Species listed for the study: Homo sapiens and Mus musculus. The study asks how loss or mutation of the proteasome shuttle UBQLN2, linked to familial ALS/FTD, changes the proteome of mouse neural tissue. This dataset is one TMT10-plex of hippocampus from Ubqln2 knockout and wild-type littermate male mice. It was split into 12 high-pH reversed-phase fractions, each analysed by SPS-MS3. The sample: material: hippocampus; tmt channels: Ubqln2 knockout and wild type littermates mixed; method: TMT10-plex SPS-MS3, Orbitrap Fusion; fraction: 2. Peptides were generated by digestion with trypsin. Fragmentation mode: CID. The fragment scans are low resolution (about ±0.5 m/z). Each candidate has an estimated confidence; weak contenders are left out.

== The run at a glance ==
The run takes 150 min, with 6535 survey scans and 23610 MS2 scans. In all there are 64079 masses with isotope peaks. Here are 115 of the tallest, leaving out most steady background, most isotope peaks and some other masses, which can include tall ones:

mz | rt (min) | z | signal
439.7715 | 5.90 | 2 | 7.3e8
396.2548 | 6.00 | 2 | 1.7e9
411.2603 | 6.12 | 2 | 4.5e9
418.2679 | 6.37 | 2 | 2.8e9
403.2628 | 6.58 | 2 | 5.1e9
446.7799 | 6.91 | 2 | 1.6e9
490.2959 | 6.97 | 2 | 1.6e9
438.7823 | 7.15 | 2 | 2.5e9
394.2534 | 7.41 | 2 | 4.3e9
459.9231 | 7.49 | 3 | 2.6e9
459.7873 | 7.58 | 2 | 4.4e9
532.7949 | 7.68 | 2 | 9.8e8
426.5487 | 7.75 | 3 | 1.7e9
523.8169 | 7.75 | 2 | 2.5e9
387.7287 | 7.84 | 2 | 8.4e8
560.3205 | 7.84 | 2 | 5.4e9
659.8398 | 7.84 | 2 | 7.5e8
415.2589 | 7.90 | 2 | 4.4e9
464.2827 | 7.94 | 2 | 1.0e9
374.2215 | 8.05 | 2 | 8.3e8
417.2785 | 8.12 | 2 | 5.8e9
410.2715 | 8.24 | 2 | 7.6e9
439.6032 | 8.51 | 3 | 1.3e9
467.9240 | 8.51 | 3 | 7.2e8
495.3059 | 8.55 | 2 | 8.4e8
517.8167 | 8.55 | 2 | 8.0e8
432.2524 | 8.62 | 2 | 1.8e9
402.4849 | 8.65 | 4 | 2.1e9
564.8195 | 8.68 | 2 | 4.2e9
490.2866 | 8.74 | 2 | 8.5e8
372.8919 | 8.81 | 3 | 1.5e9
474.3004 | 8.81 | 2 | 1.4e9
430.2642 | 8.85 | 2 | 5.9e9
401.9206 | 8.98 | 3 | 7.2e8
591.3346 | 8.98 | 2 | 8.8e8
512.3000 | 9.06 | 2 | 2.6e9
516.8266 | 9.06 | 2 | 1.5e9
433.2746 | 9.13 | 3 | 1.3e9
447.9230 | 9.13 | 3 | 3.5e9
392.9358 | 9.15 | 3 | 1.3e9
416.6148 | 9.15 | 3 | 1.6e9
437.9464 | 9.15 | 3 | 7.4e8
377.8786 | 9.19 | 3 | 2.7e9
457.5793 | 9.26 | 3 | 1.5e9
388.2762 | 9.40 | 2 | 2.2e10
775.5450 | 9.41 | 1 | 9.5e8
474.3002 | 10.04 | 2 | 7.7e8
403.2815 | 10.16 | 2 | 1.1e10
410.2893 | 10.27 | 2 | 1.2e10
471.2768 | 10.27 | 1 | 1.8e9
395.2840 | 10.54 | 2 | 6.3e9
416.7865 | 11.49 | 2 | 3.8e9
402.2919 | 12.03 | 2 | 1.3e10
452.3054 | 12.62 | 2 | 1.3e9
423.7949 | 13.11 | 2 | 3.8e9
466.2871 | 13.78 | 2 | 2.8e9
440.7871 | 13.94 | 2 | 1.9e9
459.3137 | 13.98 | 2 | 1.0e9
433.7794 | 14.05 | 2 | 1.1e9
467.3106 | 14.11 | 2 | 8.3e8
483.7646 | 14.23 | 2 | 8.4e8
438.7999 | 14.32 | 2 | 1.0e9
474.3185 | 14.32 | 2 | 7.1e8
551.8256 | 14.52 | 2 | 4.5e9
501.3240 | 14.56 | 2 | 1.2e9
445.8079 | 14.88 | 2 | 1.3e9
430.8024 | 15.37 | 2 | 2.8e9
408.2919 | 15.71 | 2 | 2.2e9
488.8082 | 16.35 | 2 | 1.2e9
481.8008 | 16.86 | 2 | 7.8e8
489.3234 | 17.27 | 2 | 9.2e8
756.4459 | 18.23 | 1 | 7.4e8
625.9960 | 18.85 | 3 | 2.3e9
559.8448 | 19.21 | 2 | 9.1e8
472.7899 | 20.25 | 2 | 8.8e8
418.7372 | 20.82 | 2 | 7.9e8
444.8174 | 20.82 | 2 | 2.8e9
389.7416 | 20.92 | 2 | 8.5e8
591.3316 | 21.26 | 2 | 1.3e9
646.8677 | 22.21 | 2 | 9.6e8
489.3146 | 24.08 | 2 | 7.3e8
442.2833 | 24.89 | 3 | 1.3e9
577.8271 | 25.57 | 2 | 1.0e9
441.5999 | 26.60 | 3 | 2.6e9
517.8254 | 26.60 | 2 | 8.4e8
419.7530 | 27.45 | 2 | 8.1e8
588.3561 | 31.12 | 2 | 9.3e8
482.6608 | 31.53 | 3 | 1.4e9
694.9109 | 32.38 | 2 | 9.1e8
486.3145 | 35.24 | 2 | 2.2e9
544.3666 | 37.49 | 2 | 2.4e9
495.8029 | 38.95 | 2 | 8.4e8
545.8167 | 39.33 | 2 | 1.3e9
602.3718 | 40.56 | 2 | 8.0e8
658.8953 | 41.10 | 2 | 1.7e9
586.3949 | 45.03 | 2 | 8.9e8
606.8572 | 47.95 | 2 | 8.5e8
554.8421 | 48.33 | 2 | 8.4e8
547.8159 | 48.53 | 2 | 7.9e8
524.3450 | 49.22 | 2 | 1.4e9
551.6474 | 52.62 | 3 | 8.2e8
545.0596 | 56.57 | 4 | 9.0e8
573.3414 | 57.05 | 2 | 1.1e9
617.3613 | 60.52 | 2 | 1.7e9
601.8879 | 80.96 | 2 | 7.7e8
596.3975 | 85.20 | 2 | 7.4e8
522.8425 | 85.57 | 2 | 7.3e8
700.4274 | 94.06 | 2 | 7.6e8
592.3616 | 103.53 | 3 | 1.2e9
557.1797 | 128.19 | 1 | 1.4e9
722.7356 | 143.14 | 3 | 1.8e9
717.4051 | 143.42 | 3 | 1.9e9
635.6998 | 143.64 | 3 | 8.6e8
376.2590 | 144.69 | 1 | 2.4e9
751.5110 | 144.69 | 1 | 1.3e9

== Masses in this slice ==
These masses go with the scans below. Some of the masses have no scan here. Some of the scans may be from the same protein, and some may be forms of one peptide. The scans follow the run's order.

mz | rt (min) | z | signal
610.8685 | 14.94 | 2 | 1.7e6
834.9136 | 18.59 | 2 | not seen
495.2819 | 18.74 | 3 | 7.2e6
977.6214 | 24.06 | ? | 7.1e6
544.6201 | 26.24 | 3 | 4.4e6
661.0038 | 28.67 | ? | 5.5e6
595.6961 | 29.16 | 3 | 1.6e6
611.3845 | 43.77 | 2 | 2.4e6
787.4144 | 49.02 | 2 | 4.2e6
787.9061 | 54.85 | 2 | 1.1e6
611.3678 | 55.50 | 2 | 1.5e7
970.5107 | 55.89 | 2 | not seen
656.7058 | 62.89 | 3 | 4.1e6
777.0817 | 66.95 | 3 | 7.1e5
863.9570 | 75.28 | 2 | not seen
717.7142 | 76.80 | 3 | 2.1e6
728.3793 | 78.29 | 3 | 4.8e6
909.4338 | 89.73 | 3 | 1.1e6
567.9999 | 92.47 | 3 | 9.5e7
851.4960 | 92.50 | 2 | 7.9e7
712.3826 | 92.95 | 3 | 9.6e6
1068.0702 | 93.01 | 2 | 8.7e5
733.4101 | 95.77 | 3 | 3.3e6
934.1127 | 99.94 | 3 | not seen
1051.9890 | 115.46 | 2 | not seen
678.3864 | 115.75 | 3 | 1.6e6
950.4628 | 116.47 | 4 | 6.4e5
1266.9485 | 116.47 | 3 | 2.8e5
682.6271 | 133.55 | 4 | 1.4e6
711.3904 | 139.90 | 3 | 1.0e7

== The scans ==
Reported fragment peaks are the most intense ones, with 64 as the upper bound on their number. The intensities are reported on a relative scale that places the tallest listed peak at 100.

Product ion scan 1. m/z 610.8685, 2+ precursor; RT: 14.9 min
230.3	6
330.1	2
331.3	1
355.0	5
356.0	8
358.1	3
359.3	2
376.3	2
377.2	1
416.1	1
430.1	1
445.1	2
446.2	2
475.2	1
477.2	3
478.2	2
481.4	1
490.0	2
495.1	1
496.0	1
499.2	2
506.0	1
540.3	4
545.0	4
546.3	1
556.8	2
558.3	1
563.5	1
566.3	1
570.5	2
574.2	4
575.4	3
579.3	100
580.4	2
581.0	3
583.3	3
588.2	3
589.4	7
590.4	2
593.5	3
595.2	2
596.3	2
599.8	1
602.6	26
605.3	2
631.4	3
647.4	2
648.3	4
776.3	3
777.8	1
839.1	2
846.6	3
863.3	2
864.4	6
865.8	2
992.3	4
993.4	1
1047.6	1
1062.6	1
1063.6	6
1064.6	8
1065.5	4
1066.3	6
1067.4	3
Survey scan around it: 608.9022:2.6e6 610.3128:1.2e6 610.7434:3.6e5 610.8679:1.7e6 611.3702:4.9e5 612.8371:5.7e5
Annotated peaks:
376.3	y1 +K(+229.16)
477.2	y2 +T
647.4	y4 +GL
776.3	y5 +E
863.3	y6 +S
574.2	b3 +(+229.16)-QSE
631.4	b4 +G
602.6	precursor-NH3++
Assignment: (+229.16)-QSEGLTK(+229.16) 80%
Source protein: B-cell receptor-associated protein 31 (Bcap31, Q61335), if the peptide is right

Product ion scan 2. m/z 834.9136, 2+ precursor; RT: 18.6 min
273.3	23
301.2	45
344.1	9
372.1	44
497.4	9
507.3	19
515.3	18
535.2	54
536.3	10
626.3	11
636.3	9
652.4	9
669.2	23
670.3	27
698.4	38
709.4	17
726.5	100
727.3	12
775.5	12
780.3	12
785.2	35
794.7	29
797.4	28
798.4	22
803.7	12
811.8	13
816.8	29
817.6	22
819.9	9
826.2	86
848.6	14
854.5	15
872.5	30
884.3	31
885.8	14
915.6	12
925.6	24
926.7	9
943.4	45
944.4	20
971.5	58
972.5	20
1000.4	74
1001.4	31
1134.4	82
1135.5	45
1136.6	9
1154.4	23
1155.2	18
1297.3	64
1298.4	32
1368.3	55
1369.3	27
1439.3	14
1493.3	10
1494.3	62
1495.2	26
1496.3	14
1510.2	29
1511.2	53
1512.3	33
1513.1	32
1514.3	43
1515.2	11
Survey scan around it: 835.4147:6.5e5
Annotated peaks:
515.3	y5
669.2	y7 +PG
726.5	y8 +G
797.4	y9 +A
884.3	y10 +S
971.5	y11 +S
1134.4	y12 +Y
1297.3	y13 +Y
1368.3	y14 +A
301.2	b1 +(+229.16)-A
372.1	b2 +A
535.2	b3 +Y
698.4	b4 +Y
785.2	b5 +S
872.5	b6 +S
943.4	b7 +A
1000.4	b8 +G
1154.4	b10 +PG
780.3	y9-NH3
854.5	b6-H2O
273.3	a1
344.1	a2
507.3	a3
670.3	a4
826.2	precursor-H2O++
536.3	b3 iso1
727.3	y8 iso1
944.4	b7 iso1
972.5	y11 iso1
1001.4	b8 iso1
1135.5	y12 iso1
1155.2	b10 iso1
1298.4	y13 iso1
1369.3	y14 iso1
Assignment: (+229.16)-AAYYSSAGPGPGADR 99%
Source protein: Probable phospholipid-transporting ATPase IIB (Atp9b, P98195)

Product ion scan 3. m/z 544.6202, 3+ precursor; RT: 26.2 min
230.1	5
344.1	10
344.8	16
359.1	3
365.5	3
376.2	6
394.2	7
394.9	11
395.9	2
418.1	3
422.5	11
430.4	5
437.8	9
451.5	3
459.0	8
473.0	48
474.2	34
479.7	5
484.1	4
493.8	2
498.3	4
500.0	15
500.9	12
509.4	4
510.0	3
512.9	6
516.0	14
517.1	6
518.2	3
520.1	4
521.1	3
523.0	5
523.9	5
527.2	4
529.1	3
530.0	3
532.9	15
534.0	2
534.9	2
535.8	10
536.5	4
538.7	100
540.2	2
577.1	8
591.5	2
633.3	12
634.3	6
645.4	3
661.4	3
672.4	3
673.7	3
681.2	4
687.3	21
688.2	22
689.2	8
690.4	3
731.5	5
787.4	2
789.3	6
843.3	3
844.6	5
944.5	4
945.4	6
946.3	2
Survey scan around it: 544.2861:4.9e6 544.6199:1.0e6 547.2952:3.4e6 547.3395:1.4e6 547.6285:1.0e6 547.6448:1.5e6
Annotated peaks:
687.3	y6
344.1	y6++
394.9	y7++ +T
500.0	y9++ +PL
633.3	b5
422.5	b7++ +PL
944.5	b8 +T
473.0	b8++
634.3	b5 iso1
Assignment: (+229.16)-SASASPLTPC(+57.02)SAPR via the M+1 peak 55%
Source protein: MAP7 domain-containing protein 1 (Map7d1, A2AJI0), if the peptide is right

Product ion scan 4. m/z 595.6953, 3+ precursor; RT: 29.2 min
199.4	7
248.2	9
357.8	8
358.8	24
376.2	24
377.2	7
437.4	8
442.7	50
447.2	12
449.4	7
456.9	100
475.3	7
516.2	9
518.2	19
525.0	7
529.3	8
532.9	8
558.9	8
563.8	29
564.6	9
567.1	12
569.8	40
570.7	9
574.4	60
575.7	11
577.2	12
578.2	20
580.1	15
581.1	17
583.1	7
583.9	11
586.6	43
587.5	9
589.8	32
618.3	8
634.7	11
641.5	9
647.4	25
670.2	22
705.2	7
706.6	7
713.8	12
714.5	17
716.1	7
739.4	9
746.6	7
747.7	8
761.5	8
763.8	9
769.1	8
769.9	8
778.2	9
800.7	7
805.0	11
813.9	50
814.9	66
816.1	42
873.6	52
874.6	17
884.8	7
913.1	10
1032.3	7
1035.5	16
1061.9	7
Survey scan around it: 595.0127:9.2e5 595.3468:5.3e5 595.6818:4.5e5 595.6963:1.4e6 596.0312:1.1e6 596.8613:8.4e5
Annotated peaks:
376.2	y1 +K(+229.16)
447.2	y2 +A
518.2	y3 +A
647.4	y4 +E
873.6	y6 +PE
437.4	y6++
713.8	y9++ +K(+229.16)PV
358.8	b2++ +(+229.16)-EK(+229.16)
456.9	b4++ +PV
569.8	b6++ +PE
634.7	b7++ +E
670.2	b8++ +A
589.8	precursor-H2O+++
377.2	y1 iso1
874.6	y6 iso1
Assignment: (+229.16)-EK(+229.16)PVPEEAAK(+229.16) 99%
Source protein: Rho-related GTP-binding protein RhoU (Rhou, Q9EQT3)

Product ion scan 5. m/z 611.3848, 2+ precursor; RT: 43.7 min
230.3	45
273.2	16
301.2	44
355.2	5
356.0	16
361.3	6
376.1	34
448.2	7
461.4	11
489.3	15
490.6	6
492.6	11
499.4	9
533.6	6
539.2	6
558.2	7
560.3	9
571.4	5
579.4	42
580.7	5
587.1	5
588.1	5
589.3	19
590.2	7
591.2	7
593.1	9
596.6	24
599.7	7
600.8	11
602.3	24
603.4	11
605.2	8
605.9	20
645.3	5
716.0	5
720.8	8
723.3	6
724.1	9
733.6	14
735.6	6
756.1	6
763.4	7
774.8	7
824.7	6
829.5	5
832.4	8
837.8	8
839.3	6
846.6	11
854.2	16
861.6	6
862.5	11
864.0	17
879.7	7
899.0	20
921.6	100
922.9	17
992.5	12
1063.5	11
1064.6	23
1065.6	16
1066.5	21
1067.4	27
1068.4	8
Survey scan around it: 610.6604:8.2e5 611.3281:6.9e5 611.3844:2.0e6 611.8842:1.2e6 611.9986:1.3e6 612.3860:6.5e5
Annotated peaks:
376.1	y1 +K(+229.16)
489.3	y2 +L
560.3	y3 +A
723.3	y4 +Y
824.7	y5 +T
921.6	y6 +P
461.4	y6++
301.2	b1 +(+229.16)-A
499.4	b3 +PT
733.6	b5 +YA
846.6	b6 +L
273.2	a1
602.3	precursor-H2O++
Assignment: (+229.16)-APTYALK(+229.16) 99%
Source protein: BAI1-associated protein 3 (Baiap3, Q80TT2)

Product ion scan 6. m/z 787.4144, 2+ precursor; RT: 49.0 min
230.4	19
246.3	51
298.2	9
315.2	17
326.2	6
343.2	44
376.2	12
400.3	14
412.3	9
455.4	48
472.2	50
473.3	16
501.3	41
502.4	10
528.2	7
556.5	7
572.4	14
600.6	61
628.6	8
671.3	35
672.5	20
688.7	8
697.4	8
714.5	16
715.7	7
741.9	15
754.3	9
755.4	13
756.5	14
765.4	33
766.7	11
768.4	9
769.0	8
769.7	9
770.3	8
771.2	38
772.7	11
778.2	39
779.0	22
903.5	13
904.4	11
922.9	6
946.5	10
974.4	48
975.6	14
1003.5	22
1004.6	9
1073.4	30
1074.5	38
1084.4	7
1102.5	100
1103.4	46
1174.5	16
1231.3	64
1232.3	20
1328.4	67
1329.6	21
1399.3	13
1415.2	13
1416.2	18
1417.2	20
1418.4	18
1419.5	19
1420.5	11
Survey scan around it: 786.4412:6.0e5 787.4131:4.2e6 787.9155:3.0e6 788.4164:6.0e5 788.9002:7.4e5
Annotated peaks:
246.3	y2 +AR
472.2	y4 +PE
903.5	y8
974.4	y9 +A
1073.4	y10 +V
1174.5	y11 +T
1231.3	y12 +G
343.2	b1 +(+229.16)-L
400.3	b2 +G
501.3	b3 +T
600.6	b4 +V
671.3	b5 +A
946.5	b7 +DC(+57.02)
1003.5	b8 +G
1102.5	b9 +V
1328.4	b11 +PE
770.3	y7-H2O
528.2	y10-H2O++
768.4	b6-H2O
1084.4	b9-H2O
315.2	a1
572.4	a4
778.2	precursor-H2O++
502.4	b3 iso1
1004.6	b8 iso1
1103.4	b9 iso1
1232.3	y12 iso1
1329.6	b11 iso1
Assignment: (+229.16)-LGTVADC(+57.02)GVPEAR 99%
Source protein: Succinate-semialdehyde dehydrogenase, mitochondrial (Aldh5a1, Q8BWF0)

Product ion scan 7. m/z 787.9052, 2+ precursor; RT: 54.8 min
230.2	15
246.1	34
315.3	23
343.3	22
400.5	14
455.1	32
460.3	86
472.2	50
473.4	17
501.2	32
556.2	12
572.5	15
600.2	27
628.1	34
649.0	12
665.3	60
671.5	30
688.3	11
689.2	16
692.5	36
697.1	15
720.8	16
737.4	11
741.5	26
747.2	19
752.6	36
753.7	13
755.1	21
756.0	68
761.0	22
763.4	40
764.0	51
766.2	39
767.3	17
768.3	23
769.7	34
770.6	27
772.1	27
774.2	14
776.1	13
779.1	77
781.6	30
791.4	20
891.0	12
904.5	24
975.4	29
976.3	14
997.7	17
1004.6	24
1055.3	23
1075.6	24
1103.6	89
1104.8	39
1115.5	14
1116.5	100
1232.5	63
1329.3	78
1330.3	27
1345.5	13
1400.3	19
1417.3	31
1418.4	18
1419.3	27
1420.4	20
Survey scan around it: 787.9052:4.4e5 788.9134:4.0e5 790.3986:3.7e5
Annotated peaks: no assignments
Assignment: no peptide assigned

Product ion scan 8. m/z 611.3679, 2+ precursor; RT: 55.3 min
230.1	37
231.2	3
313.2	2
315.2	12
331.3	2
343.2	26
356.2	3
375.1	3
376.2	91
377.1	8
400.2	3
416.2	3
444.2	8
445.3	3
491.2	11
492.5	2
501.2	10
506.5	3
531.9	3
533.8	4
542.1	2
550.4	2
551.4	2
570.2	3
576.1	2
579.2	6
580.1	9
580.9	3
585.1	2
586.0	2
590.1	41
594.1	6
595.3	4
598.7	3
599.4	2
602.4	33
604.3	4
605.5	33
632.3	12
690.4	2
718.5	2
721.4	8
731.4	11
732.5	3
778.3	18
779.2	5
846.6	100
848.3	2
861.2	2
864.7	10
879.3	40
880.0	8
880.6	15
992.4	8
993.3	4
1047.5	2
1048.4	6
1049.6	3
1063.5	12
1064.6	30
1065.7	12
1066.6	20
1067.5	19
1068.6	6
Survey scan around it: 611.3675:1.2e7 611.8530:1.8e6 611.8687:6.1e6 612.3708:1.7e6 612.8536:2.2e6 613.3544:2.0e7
Annotated peaks:
376.2	y1 +K(+229.16)
491.2	y2 +D
721.4	y4 +VM
778.3	y5 +G
444.2	b2 +(+229.16)-TI
501.2	b3 +G
731.4	b5 +VM
416.2	a2
602.4	precursor-H2O++
377.1	y1 iso1
445.3	b2 iso1
732.5	b5 iso1
779.2	y5 iso1
Assignment: (+229.16)-TIGVMDK(+229.16) 80%
Source protein: Centrosomal protein of 135 kDa (Cep135, Q6P5D4), if the peptide is right

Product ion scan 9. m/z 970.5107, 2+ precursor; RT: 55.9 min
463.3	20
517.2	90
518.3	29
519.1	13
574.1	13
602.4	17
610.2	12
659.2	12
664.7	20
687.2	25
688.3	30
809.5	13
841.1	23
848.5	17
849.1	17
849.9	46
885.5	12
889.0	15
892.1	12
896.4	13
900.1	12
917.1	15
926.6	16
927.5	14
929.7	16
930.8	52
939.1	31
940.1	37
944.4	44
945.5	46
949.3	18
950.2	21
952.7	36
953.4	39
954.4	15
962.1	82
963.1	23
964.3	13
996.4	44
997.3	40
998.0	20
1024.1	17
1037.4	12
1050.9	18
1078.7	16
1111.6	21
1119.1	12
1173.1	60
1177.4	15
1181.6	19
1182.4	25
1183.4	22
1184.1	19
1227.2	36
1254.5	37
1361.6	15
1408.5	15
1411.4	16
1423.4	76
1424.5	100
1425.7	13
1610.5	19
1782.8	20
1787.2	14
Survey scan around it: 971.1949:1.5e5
Annotated peaks:
463.3	y2 +SK(+229.16)
996.4	y7
1182.4	y9 +AD
517.2	b3 +(+229.16)-TAN(+0.98)
574.1	b4 +G
687.2	b5 +L
944.4	b8 +AAD
659.2	a5
1111.6	y8 or b10-H2O
518.3	b3 iso1
1183.4	y9 iso1
Assignment: (+229.16)-TAN(+0.98)GLAADANFSNSK(+229.16) 95%
Source protein: Leucine zipper protein 1 (Luzp1, Q8R4U7)

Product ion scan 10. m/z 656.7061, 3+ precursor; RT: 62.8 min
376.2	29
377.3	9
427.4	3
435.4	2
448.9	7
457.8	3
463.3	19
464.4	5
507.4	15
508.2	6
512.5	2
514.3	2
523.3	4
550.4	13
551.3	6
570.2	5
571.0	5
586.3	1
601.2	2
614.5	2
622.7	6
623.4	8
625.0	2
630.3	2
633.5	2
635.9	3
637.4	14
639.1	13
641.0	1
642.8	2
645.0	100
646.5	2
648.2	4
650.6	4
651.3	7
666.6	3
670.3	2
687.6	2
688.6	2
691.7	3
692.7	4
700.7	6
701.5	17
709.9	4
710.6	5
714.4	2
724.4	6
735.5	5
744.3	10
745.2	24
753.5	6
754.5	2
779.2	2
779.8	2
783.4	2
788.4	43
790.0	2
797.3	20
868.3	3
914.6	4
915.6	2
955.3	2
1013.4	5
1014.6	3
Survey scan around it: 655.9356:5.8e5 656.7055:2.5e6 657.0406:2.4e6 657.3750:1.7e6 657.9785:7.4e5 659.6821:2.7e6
Annotated peaks:
376.2	y1 +K(+229.16)
463.3	y2 +S
550.4	y3 +S
637.4	y4 +S
724.4	y5 +S
914.6	b7
507.4	b8++ +V
797.3	b15++
744.3	b14-H2O++
788.4	b15-H2O++
377.3	y1 iso1
464.4	y2 iso1
551.3	y3 iso1
915.6	b7 iso1
Assignment: (+229.16)-LGSQVSLVSGSSSSSK(+229.16) 99%
Source protein: Protein KIBRA (Wwc1, Q5SXA9)

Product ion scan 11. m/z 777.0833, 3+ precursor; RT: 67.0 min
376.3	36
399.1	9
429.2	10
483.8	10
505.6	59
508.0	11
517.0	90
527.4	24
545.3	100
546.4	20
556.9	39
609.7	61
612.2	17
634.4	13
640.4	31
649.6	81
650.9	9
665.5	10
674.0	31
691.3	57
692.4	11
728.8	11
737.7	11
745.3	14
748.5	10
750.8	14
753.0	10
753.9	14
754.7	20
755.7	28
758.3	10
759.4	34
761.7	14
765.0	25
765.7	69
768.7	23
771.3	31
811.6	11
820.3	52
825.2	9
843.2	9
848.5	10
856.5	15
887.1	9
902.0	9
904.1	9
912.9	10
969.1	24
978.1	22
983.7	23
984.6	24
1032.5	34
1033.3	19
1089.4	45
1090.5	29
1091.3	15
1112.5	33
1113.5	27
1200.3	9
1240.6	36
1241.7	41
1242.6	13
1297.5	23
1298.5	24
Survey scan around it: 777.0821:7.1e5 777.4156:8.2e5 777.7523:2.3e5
Annotated peaks:
376.3	y1 +K(+229.16)
634.4	y3 +EE
691.3	y4 +G
820.3	y5 +E
1032.5	y7 +PD
517.0	y7++
1089.4	y8 +G
545.3	y8++
609.7	y9++ +Q
674.0	y10++ +E
737.7	y11++ +Q
902.0	y14++ +INT
527.4	b3 +(+229.16)-ALI
640.4	b4 +I
983.7	b7 +NTQ
1112.5	b8 +E
556.9	b8++
1240.6	b9 +Q
1297.5	b10 +G
649.6	b10++
755.7	b12++ +PD
848.5	b14++ +EG
912.9	b15++ +E
904.1	b15-H2O++
771.3	precursor-H2O+++
692.4	y4 iso1
1033.3	y7 iso1
1090.5	y8 iso1
1113.5	b8 iso1
Assignment: (+229.16)-ALIINTQEQGPDEGEEK(+229.16) 99%
Source protein: Amyloid beta precursor protein binding family B member 1 (Apbb1, Q9QXJ1)

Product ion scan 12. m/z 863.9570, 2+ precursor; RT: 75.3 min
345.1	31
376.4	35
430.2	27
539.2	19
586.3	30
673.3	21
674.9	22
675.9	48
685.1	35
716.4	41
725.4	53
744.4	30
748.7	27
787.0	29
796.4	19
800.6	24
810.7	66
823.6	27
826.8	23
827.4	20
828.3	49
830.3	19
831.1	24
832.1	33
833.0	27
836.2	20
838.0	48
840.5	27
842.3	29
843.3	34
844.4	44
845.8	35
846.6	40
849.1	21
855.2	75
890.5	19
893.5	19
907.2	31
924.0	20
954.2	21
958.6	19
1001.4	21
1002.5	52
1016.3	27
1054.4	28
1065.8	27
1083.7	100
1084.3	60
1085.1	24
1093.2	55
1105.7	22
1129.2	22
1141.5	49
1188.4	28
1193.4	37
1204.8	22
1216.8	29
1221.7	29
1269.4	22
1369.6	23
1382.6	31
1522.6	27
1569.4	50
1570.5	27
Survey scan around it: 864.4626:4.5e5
Annotated peaks:
376.4	y1 +K(+229.16)
539.2	y2 +Y
725.4	y3 +W
1054.4	y6 +AEE
1141.5	y7 +S
1269.4	y8 +Q
1382.6	y9 +L
345.1	b1 +(+229.16)-N(+0.98)
586.3	b3 +LQ
673.3	b4 +S
744.4	b5 +A
1002.5	b7 +EE
1188.4	b8 +W
430.2	a2
855.2	precursor-H2O++
Assignment: (+229.16)-N(+0.98)LQSAEEWYK(+229.16) 98%
Source protein: Alpha-internexin (Ina, P46660)

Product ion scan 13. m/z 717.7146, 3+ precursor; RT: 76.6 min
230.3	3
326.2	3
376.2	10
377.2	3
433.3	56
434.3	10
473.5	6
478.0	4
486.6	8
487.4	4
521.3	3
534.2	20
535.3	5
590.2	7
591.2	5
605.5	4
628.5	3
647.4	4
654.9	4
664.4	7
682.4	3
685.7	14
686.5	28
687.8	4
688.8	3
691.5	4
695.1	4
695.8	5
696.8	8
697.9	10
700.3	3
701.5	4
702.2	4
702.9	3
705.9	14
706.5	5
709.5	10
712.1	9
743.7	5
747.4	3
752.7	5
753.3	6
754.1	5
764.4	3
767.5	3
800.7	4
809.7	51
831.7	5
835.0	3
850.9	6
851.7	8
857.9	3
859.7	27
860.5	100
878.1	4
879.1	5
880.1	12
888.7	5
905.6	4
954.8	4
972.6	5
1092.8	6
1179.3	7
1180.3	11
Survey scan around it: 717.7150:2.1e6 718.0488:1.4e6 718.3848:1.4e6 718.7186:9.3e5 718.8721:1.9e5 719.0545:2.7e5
Annotated peaks:
376.2	y1 +K(+229.16)
433.3	y2 +G
534.2	y3 +T
647.4	y4 +L
972.6	y7 +PLD
486.6	y7++
702.9	y11++
747.4	b5
1179.3	b9
590.2	b9++
809.7	b13++
859.7	b14++ +T
686.5	b11-H2O++
712.1	precursor-H2O+++
377.2	y1 iso1
434.3	y2 iso1
535.3	y3 iso1
Assignment: (+229.16)-ATPTM(+15.99)SEESPLDLTGK(+229.16) 90%
Source protein: Signal-induced proliferation-associated 1-like protein 3 (Sipa1l3, G3X9J0)

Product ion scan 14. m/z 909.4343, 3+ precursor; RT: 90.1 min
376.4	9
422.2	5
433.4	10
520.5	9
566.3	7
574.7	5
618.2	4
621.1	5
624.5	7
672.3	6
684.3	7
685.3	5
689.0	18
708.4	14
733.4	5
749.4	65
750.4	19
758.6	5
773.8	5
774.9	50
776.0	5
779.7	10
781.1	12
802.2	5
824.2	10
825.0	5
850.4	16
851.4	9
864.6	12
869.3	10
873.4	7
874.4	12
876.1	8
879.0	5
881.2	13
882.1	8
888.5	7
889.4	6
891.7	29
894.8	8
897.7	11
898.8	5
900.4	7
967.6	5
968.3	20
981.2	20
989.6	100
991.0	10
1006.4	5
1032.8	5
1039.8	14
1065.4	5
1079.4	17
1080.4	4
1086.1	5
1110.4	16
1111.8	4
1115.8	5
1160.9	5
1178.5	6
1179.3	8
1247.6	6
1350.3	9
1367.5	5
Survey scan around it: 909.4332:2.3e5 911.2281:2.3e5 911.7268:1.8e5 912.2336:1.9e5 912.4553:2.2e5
Annotated peaks:
749.4	y6
864.6	y7 +D
1079.4	y9 +NT
1178.5	y10 +V
574.7	b7++
1247.6	b8 +V
689.0	b9++ +E
774.9	b11++ +GD
824.2	b12++ +V
881.2	b13++ +N
989.6	b15++ +TD
708.4	b10-H2O++
750.4	y6 iso1
1080.4	y9 iso1
Assignment: (+229.16)-REVC(+57.02)SWTVEGDVNTDPWAGYR 90%
Source protein: Methionine aminopeptidase 1 (Metap1, Q8BP48)

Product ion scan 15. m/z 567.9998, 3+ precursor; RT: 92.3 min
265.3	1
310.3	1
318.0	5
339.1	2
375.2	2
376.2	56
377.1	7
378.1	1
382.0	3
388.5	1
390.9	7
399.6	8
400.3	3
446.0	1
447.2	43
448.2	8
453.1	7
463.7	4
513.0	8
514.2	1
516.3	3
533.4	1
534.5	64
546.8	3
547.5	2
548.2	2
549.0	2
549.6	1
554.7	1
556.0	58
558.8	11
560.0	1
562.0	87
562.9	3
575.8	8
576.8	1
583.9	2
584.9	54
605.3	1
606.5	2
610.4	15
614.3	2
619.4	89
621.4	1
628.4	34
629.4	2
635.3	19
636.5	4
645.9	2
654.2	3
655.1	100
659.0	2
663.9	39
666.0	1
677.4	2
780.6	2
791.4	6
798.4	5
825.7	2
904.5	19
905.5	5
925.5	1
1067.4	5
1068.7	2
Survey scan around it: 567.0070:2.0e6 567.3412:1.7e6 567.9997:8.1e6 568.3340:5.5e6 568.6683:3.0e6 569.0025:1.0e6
Annotated peaks:
376.2	y1 +K(+229.16)
447.2	y2 +A
635.3	y4 +TS
798.4	y5 +Y
399.6	y5++
513.0	y7++ +II
791.4	b5
904.5	b6 +I
1067.4	b7 +Y
584.9	b8++ +T
628.4	b9++ +S
663.9	b10++ +A
516.3	y3-H2O
390.9	y5-H2O++
575.8	b8-H2O++
619.4	b9-H2O++
655.1	b10-H2O++
534.5	b7++ or y3
562.0	precursor-H2O+++
377.1	y1 iso1
448.2	y2 iso1
636.5	y4 iso1
905.5	b6 iso1
Assignment: (+229.16)-IYGDIIYTSAK(+229.16) 99%
Source protein: Succinate-semialdehyde dehydrogenase, mitochondrial (Aldh5a1, Q8BWF0)

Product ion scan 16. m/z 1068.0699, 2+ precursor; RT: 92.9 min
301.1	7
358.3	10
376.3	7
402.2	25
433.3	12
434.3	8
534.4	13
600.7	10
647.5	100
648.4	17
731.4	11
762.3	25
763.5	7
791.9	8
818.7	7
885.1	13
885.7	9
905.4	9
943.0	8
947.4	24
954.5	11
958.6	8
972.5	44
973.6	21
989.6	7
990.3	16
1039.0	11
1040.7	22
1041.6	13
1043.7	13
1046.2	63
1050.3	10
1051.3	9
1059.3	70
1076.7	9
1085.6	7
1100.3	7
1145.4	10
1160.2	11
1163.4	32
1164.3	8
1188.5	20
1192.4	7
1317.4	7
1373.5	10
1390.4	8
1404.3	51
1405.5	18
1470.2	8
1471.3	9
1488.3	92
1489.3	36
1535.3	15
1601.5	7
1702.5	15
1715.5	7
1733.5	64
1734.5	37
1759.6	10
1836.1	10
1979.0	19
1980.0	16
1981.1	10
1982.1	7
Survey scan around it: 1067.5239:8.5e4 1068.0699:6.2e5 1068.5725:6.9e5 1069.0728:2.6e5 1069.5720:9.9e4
Against scan 13, this peptide measures about 16.00 Da lighter. Shared peaks include that scan's y1, y2, y3, y4 and y7. Moved by the same mass: scan 13's b5 to 731.4, b9 to 1163.4.
Annotated peaks:
376.3	y1 +K(+229.16)
433.3	y2 +G
534.4	y3 +T
647.5	y4 +L
762.3	y5 +D
972.5	y7 +PL
1188.5	y9 +ES
1317.4	y10 +E
1404.3	y11 +S
818.7	y13++ +TM
1733.5	y14 +P
301.1	b1 +(+229.16)-A
402.2	b2 +T
731.4	b5 +PTM
947.4	b7 +SE
1163.4	b9 +ES
1373.5	b11 +PL
1601.5	b13 +DL
1702.5	b14 +T
1759.6	b15 +G
358.3	y1-H2O
954.5	y7-H2O
1145.4	b9-H2O
648.4	y4 iso1
763.5	y5 iso1
973.6	y7 iso1
1164.3	b9 iso1
1405.5	y11 iso1
1734.5	y14 iso1
Assignment: (+229.16)-ATPTMSEESPLDLTGK(+229.16) 99%
Source protein: Signal-induced proliferation-associated 1-like protein 3 (Sipa1l3, G3X9J0)

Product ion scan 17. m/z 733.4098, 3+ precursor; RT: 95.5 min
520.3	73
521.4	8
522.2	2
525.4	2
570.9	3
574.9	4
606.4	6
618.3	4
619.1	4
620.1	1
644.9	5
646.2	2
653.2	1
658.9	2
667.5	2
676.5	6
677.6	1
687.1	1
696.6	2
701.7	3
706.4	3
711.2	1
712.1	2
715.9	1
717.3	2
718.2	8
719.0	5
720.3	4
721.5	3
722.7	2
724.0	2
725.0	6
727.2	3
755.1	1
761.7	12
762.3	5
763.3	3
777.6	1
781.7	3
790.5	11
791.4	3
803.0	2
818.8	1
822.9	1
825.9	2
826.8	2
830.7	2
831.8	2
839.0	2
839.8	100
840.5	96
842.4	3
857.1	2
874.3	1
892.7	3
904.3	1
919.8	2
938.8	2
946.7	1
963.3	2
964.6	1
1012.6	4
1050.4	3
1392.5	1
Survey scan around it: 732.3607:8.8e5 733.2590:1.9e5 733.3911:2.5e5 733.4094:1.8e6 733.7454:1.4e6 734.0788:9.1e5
Annotated peaks:
520.3	y4
676.5	y6 +GV
963.3	y9 +AES
1050.4	y10 +S
525.4	b9++
574.9	b10++ +V
618.3	b11++ +S
761.7	b14++ +AES
790.5	b15++ +G
839.8	b16++ +V
1012.6	b19++ +PTF
521.4	y4 iso1
677.6	y6 iso1
Assignment: (+229.16)-HIAIISGAGVSAESGVPTFR 99%
Source protein: NAD-dependent protein deacylase sirtuin-5, mitochondrial (Sirt5, Q8K2C6)

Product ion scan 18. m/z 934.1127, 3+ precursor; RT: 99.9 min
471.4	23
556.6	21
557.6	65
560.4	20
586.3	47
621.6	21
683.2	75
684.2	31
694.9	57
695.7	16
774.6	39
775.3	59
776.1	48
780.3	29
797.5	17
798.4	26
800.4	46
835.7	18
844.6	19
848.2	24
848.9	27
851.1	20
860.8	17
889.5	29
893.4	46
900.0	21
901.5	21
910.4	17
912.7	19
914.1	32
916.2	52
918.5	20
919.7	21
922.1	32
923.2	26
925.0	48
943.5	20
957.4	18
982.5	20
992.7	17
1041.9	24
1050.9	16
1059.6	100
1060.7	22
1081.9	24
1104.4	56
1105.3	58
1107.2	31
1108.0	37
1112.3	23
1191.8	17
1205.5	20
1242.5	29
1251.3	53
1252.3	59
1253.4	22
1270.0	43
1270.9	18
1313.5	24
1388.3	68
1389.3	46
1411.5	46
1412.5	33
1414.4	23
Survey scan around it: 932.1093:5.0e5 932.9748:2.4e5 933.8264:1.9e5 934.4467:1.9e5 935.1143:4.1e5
Annotated peaks:
683.2	y5
797.5	y6 +N
957.4	y7 +C(+57.02)
1104.4	y8 +F
1251.3	y9 +F
1388.3	y10 +H
694.9	y10++
844.6	y13++ +EAV
1108.0	y18++
471.4	b2 +(+229.16)-QL
586.3	b3 +N(+0.98)
800.4	b5 +TI
1242.5	b9
775.3	b12++ +AVH
848.9	b13++ +F
1059.6	b16++ +FC(+57.02)N
1205.5	b18++ +YE
1270.0	b19++ +E
910.4	b6-H2O
780.3	y12++ or y6-NH3
1313.5	b20++ or b10
684.2	y5 iso1
1389.3	y10 iso1
Assignment: (+229.16)-QLN(+0.98)TIQNAEAVHFFC(+57.02)NYEESR 85%; alternatively (+229.16)-Q(+0.98)LNTIQNAEAVHFFC(+57.02)NYEESR 10%
Positional isomers that this scan does not fully resolve.
Source protein: 4-aminobutyrate aminotransferase, mitochondrial (Abat, P61922)

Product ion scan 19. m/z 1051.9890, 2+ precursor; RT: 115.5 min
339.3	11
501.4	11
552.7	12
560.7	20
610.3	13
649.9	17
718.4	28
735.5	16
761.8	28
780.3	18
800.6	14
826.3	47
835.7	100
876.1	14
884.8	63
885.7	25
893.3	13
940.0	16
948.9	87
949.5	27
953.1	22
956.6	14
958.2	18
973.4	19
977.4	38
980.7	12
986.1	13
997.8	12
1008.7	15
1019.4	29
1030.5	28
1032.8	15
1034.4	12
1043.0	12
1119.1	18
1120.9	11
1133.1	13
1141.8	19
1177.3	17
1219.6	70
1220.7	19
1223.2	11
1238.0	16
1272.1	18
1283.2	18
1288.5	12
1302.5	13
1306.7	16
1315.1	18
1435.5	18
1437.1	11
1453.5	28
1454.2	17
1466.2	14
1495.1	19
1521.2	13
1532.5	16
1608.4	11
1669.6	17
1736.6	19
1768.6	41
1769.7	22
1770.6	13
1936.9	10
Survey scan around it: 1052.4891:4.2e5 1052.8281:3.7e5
Annotated peaks:
1302.5	y12
1532.5	y14 +ET
1736.6	y16 +GF
973.4	b7
560.7	b8++ +F
1219.6	b9 +V
610.3	b9++
1306.7	b10 +S
1453.5	b11 +F
1669.6	b13 +SE
835.7	b13++
1768.6	b14 +V
884.8	b14++
948.9	b15++ +Q
977.4	b16++ +G
780.3	y7-NH3
1288.5	b10-H2O
1435.5	b11-H2O
826.3	b13-H2O++
1936.9	b16-NH3
339.3	a1
1043.0	precursor-H2O++
1220.7	b9 iso1
1769.7	b14 iso1
Assignment: (+229.16)-HGFETGDFVSFSEVQGM 99%
Source protein: Ubiquitin-like modifier-activating enzyme 1 (Uba1, Q02053)

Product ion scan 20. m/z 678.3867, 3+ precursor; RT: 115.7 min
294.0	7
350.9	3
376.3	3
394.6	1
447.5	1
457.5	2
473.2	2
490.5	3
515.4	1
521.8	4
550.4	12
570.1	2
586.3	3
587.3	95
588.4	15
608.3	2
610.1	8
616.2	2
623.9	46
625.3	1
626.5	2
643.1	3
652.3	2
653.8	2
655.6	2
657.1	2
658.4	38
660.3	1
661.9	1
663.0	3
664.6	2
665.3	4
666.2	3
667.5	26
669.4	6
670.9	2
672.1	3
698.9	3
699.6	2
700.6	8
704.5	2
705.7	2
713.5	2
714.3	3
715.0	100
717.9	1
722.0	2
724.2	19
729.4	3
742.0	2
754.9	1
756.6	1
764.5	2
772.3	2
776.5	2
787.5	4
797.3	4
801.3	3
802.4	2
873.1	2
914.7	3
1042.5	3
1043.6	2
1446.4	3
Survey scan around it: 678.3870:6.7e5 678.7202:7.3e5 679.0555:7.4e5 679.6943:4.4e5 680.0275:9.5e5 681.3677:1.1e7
Annotated peaks:
376.3	y1 +K(+229.16)
587.3	y3 +PN
700.6	y4 +L
350.9	y4++
787.5	y5 +S
801.3	b5
914.7	b6 +L
1042.5	b7 +Q
521.8	b7++
550.4	b8++ +G
623.9	b9++ +F
667.5	b10++ +S
724.2	b11++ +L
473.2	y2-NH3
658.4	b10-H2O++
715.0	b11-H2O++
588.4	y3 iso1
1043.6	b7 iso1
Assignment: (+229.16)-SQENILQGFSLPNK(+229.16) 99%
Source protein: Leucine zipper protein 1 (Luzp1, Q8R4U7)

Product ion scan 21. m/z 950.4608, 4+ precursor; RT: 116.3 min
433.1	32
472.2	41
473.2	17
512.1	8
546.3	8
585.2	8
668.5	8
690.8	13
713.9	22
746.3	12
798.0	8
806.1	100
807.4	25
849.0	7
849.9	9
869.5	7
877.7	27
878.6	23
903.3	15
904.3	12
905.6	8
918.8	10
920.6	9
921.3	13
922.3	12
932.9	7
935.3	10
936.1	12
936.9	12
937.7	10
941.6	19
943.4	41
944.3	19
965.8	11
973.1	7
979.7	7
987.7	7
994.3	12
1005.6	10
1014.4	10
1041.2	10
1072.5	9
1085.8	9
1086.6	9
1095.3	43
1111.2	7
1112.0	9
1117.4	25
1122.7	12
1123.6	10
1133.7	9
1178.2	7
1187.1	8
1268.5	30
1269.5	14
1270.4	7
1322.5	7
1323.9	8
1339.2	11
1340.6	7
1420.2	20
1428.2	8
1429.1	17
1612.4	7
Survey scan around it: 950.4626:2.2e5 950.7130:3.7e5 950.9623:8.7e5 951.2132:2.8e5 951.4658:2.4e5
Annotated peaks:
433.1	y2 +GK(+229.16)
546.3	y3 +L
943.4	y6 +PWN
472.2	y6++
713.9	y11++
806.1	y13++ +PS
921.3	y16++ +SGS
746.3	b7
585.2	b11++
1268.5	b12 +V
1612.4	b16
936.1	b19++ +SNG
979.7	b20++ +S
1095.3	b23++ +SGS
1187.1	b25++ +PS
1322.5	b13-NH3
944.3	y6 iso1
1269.5	b12 iso1
Assignment: (+42.01)-SGEDSEVRPVAVAEGSSNGSSGSPSPGDTLPWNLGK(+229.16) 90%
Source protein: Isoform PLEC-0,1C of Plectin (Plec, Q9QXS1-6)

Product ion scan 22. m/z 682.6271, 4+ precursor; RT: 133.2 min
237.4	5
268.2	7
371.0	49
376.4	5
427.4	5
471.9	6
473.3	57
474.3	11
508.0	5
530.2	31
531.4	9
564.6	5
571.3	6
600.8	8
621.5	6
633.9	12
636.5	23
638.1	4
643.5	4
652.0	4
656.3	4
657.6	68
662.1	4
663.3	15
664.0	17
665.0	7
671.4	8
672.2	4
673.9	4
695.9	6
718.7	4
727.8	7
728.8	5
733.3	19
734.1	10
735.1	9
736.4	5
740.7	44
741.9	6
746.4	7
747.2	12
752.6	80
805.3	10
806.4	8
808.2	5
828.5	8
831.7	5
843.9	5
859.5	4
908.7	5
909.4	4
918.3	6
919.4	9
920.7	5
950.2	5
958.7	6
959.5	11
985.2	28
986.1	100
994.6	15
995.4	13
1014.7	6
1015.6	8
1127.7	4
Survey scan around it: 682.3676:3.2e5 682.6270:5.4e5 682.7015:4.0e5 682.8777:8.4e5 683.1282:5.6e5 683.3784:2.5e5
Annotated peaks:
376.4	y1 +K(+229.16)
473.3	y2 +P
530.2	y3 +G
643.5	y4 +L
740.7	y5 +P
371.0	y5++
657.6	b4
636.5	b10++
908.7	b15++
994.6	b17++ +TA
474.3	y2 iso1
531.4	y3 iso1
Assignment: (+229.16)-NVTLTLAEEASQEAETAPLGPK(+229.16) 90%
Source protein: Amyloid beta precursor protein binding family B member 1 (Apbb1, Q9QXJ1)

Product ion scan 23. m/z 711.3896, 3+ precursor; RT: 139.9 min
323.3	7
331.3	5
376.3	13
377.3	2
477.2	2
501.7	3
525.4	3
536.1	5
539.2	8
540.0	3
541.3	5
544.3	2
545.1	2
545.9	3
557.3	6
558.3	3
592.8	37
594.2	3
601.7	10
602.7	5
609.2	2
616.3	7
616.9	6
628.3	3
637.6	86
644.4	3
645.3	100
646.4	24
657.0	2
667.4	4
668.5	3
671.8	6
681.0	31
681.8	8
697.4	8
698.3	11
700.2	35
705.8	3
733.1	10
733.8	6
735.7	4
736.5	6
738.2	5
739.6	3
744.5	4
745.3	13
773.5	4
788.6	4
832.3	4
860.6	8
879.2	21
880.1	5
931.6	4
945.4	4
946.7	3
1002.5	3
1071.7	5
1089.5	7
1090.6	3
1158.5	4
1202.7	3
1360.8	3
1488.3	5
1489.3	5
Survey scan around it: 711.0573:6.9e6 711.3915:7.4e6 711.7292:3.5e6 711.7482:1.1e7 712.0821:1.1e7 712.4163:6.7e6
Annotated peaks: no assignments
Assignment: unknown

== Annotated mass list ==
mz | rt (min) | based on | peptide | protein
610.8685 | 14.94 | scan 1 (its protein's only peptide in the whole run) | (+229.16)-QSEGLTK(+229.16) (uncertain) | Bcap31, if the peptide is right (rests on one peptide)
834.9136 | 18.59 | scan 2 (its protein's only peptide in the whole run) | (+229.16)-AAYYSSAGPGPGADR | Atp9b (rests on one peptide)
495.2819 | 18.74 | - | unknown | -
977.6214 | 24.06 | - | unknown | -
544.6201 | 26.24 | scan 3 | (+229.16)-SASASPLTPC(+57.02)SAPR via the M+1 peak (uncertain) | Map7d1, if the peptide is right
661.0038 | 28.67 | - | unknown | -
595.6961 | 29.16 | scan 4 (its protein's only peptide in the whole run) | (+229.16)-EK(+229.16)PVPEEAAK(+229.16) | Rhou (rests on one peptide)
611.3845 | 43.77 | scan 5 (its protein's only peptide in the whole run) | (+229.16)-APTYALK(+229.16) | Baiap3 (rests on one peptide)
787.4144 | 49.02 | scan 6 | (+229.16)-LGTVADC(+57.02)GVPEAR | Aldh5a1
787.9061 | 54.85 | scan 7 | unknown | -
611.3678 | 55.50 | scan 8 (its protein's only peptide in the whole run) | (+229.16)-TIGVMDK(+229.16) (uncertain) | Cep135, if the peptide is right (rests on one peptide)
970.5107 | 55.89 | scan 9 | (+229.16)-TAN(+0.98)GLAADANFSNSK(+229.16) | Luzp1
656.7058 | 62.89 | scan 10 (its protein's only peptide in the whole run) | (+229.16)-LGSQVSLVSGSSSSSK(+229.16) | Wwc1 (rests on one peptide)
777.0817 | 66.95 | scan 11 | (+229.16)-ALIINTQEQGPDEGEEK(+229.16) | Apbb1
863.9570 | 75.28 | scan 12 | (+229.16)-N(+0.98)LQSAEEWYK(+229.16) | Ina
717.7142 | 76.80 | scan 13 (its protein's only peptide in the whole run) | (+229.16)-ATPTM(+15.99)SEESPLDLTGK(+229.16) | Sipa1l3 (rests on one peptide)
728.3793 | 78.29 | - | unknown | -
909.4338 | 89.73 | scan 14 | (+229.16)-REVC(+57.02)SWTVEGDVNTDPWAGYR | Metap1
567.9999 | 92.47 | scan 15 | (+229.16)-IYGDIIYTSAK(+229.16) | Aldh5a1
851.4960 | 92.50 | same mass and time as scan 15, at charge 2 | (+229.16)-IYGDIIYTSAK(+229.16) | Aldh5a1
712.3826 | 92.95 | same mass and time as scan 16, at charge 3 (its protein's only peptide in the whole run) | (+229.16)-ATPTMSEESPLDLTGK(+229.16) | Sipa1l3 (rests on one peptide)
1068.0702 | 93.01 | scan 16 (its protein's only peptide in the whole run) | (+229.16)-ATPTMSEESPLDLTGK(+229.16) | Sipa1l3 (rests on one peptide)
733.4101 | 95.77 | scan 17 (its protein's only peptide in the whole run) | (+229.16)-HIAIISGAGVSAESGVPTFR | Sirt5 (rests on one peptide)
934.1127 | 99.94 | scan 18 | (+229.16)-QLN(+0.98)TIQNAEAVHFFC(+57.02)NYEESR (site uncertain) | Abat
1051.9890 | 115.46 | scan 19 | (+229.16)-HGFETGDFVSFSEVQGM | Uba1
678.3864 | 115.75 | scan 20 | (+229.16)-SQENILQGFSLPNK(+229.16) | Luzp1
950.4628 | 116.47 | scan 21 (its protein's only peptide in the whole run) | (+42.01)-SGEDSEVRPVAVAEGSSNGSSGSPSPGDTLPWNLGK(+229.16) | Plec (rests on one peptide)
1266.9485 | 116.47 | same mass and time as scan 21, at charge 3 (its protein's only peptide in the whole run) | (+42.01)-SGEDSEVRPVAVAEGSSNGSSGSPSPGDTLPWNLGK(+229.16) | Plec (rests on one peptide)
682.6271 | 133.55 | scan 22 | (+229.16)-NVTLTLAEEASQEAETAPLGPK(+229.16) | Apbb1
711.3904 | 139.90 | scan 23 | unknown | -

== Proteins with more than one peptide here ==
- Scans 6 and 15: 2 peptides of Succinate-semialdehyde dehydrogenase, mitochondrial (Aldh5a1, Q8BWF0). These scans cover residues 75-87 and 162-172 of its 523 residues.
- Scans 9 and 20: 2 peptides of Leucine zipper protein 1 (Luzp1, Q8R4U7). These scans cover residues 585-599 and 612-625 of its 1068 residues.
- Scans 11 and 22: 2 peptides of Amyloid beta precursor protein binding family B member 1 (Apbb1, Q9QXJ1). These scans cover residues 90-111 and 136-152 of its 710 residues.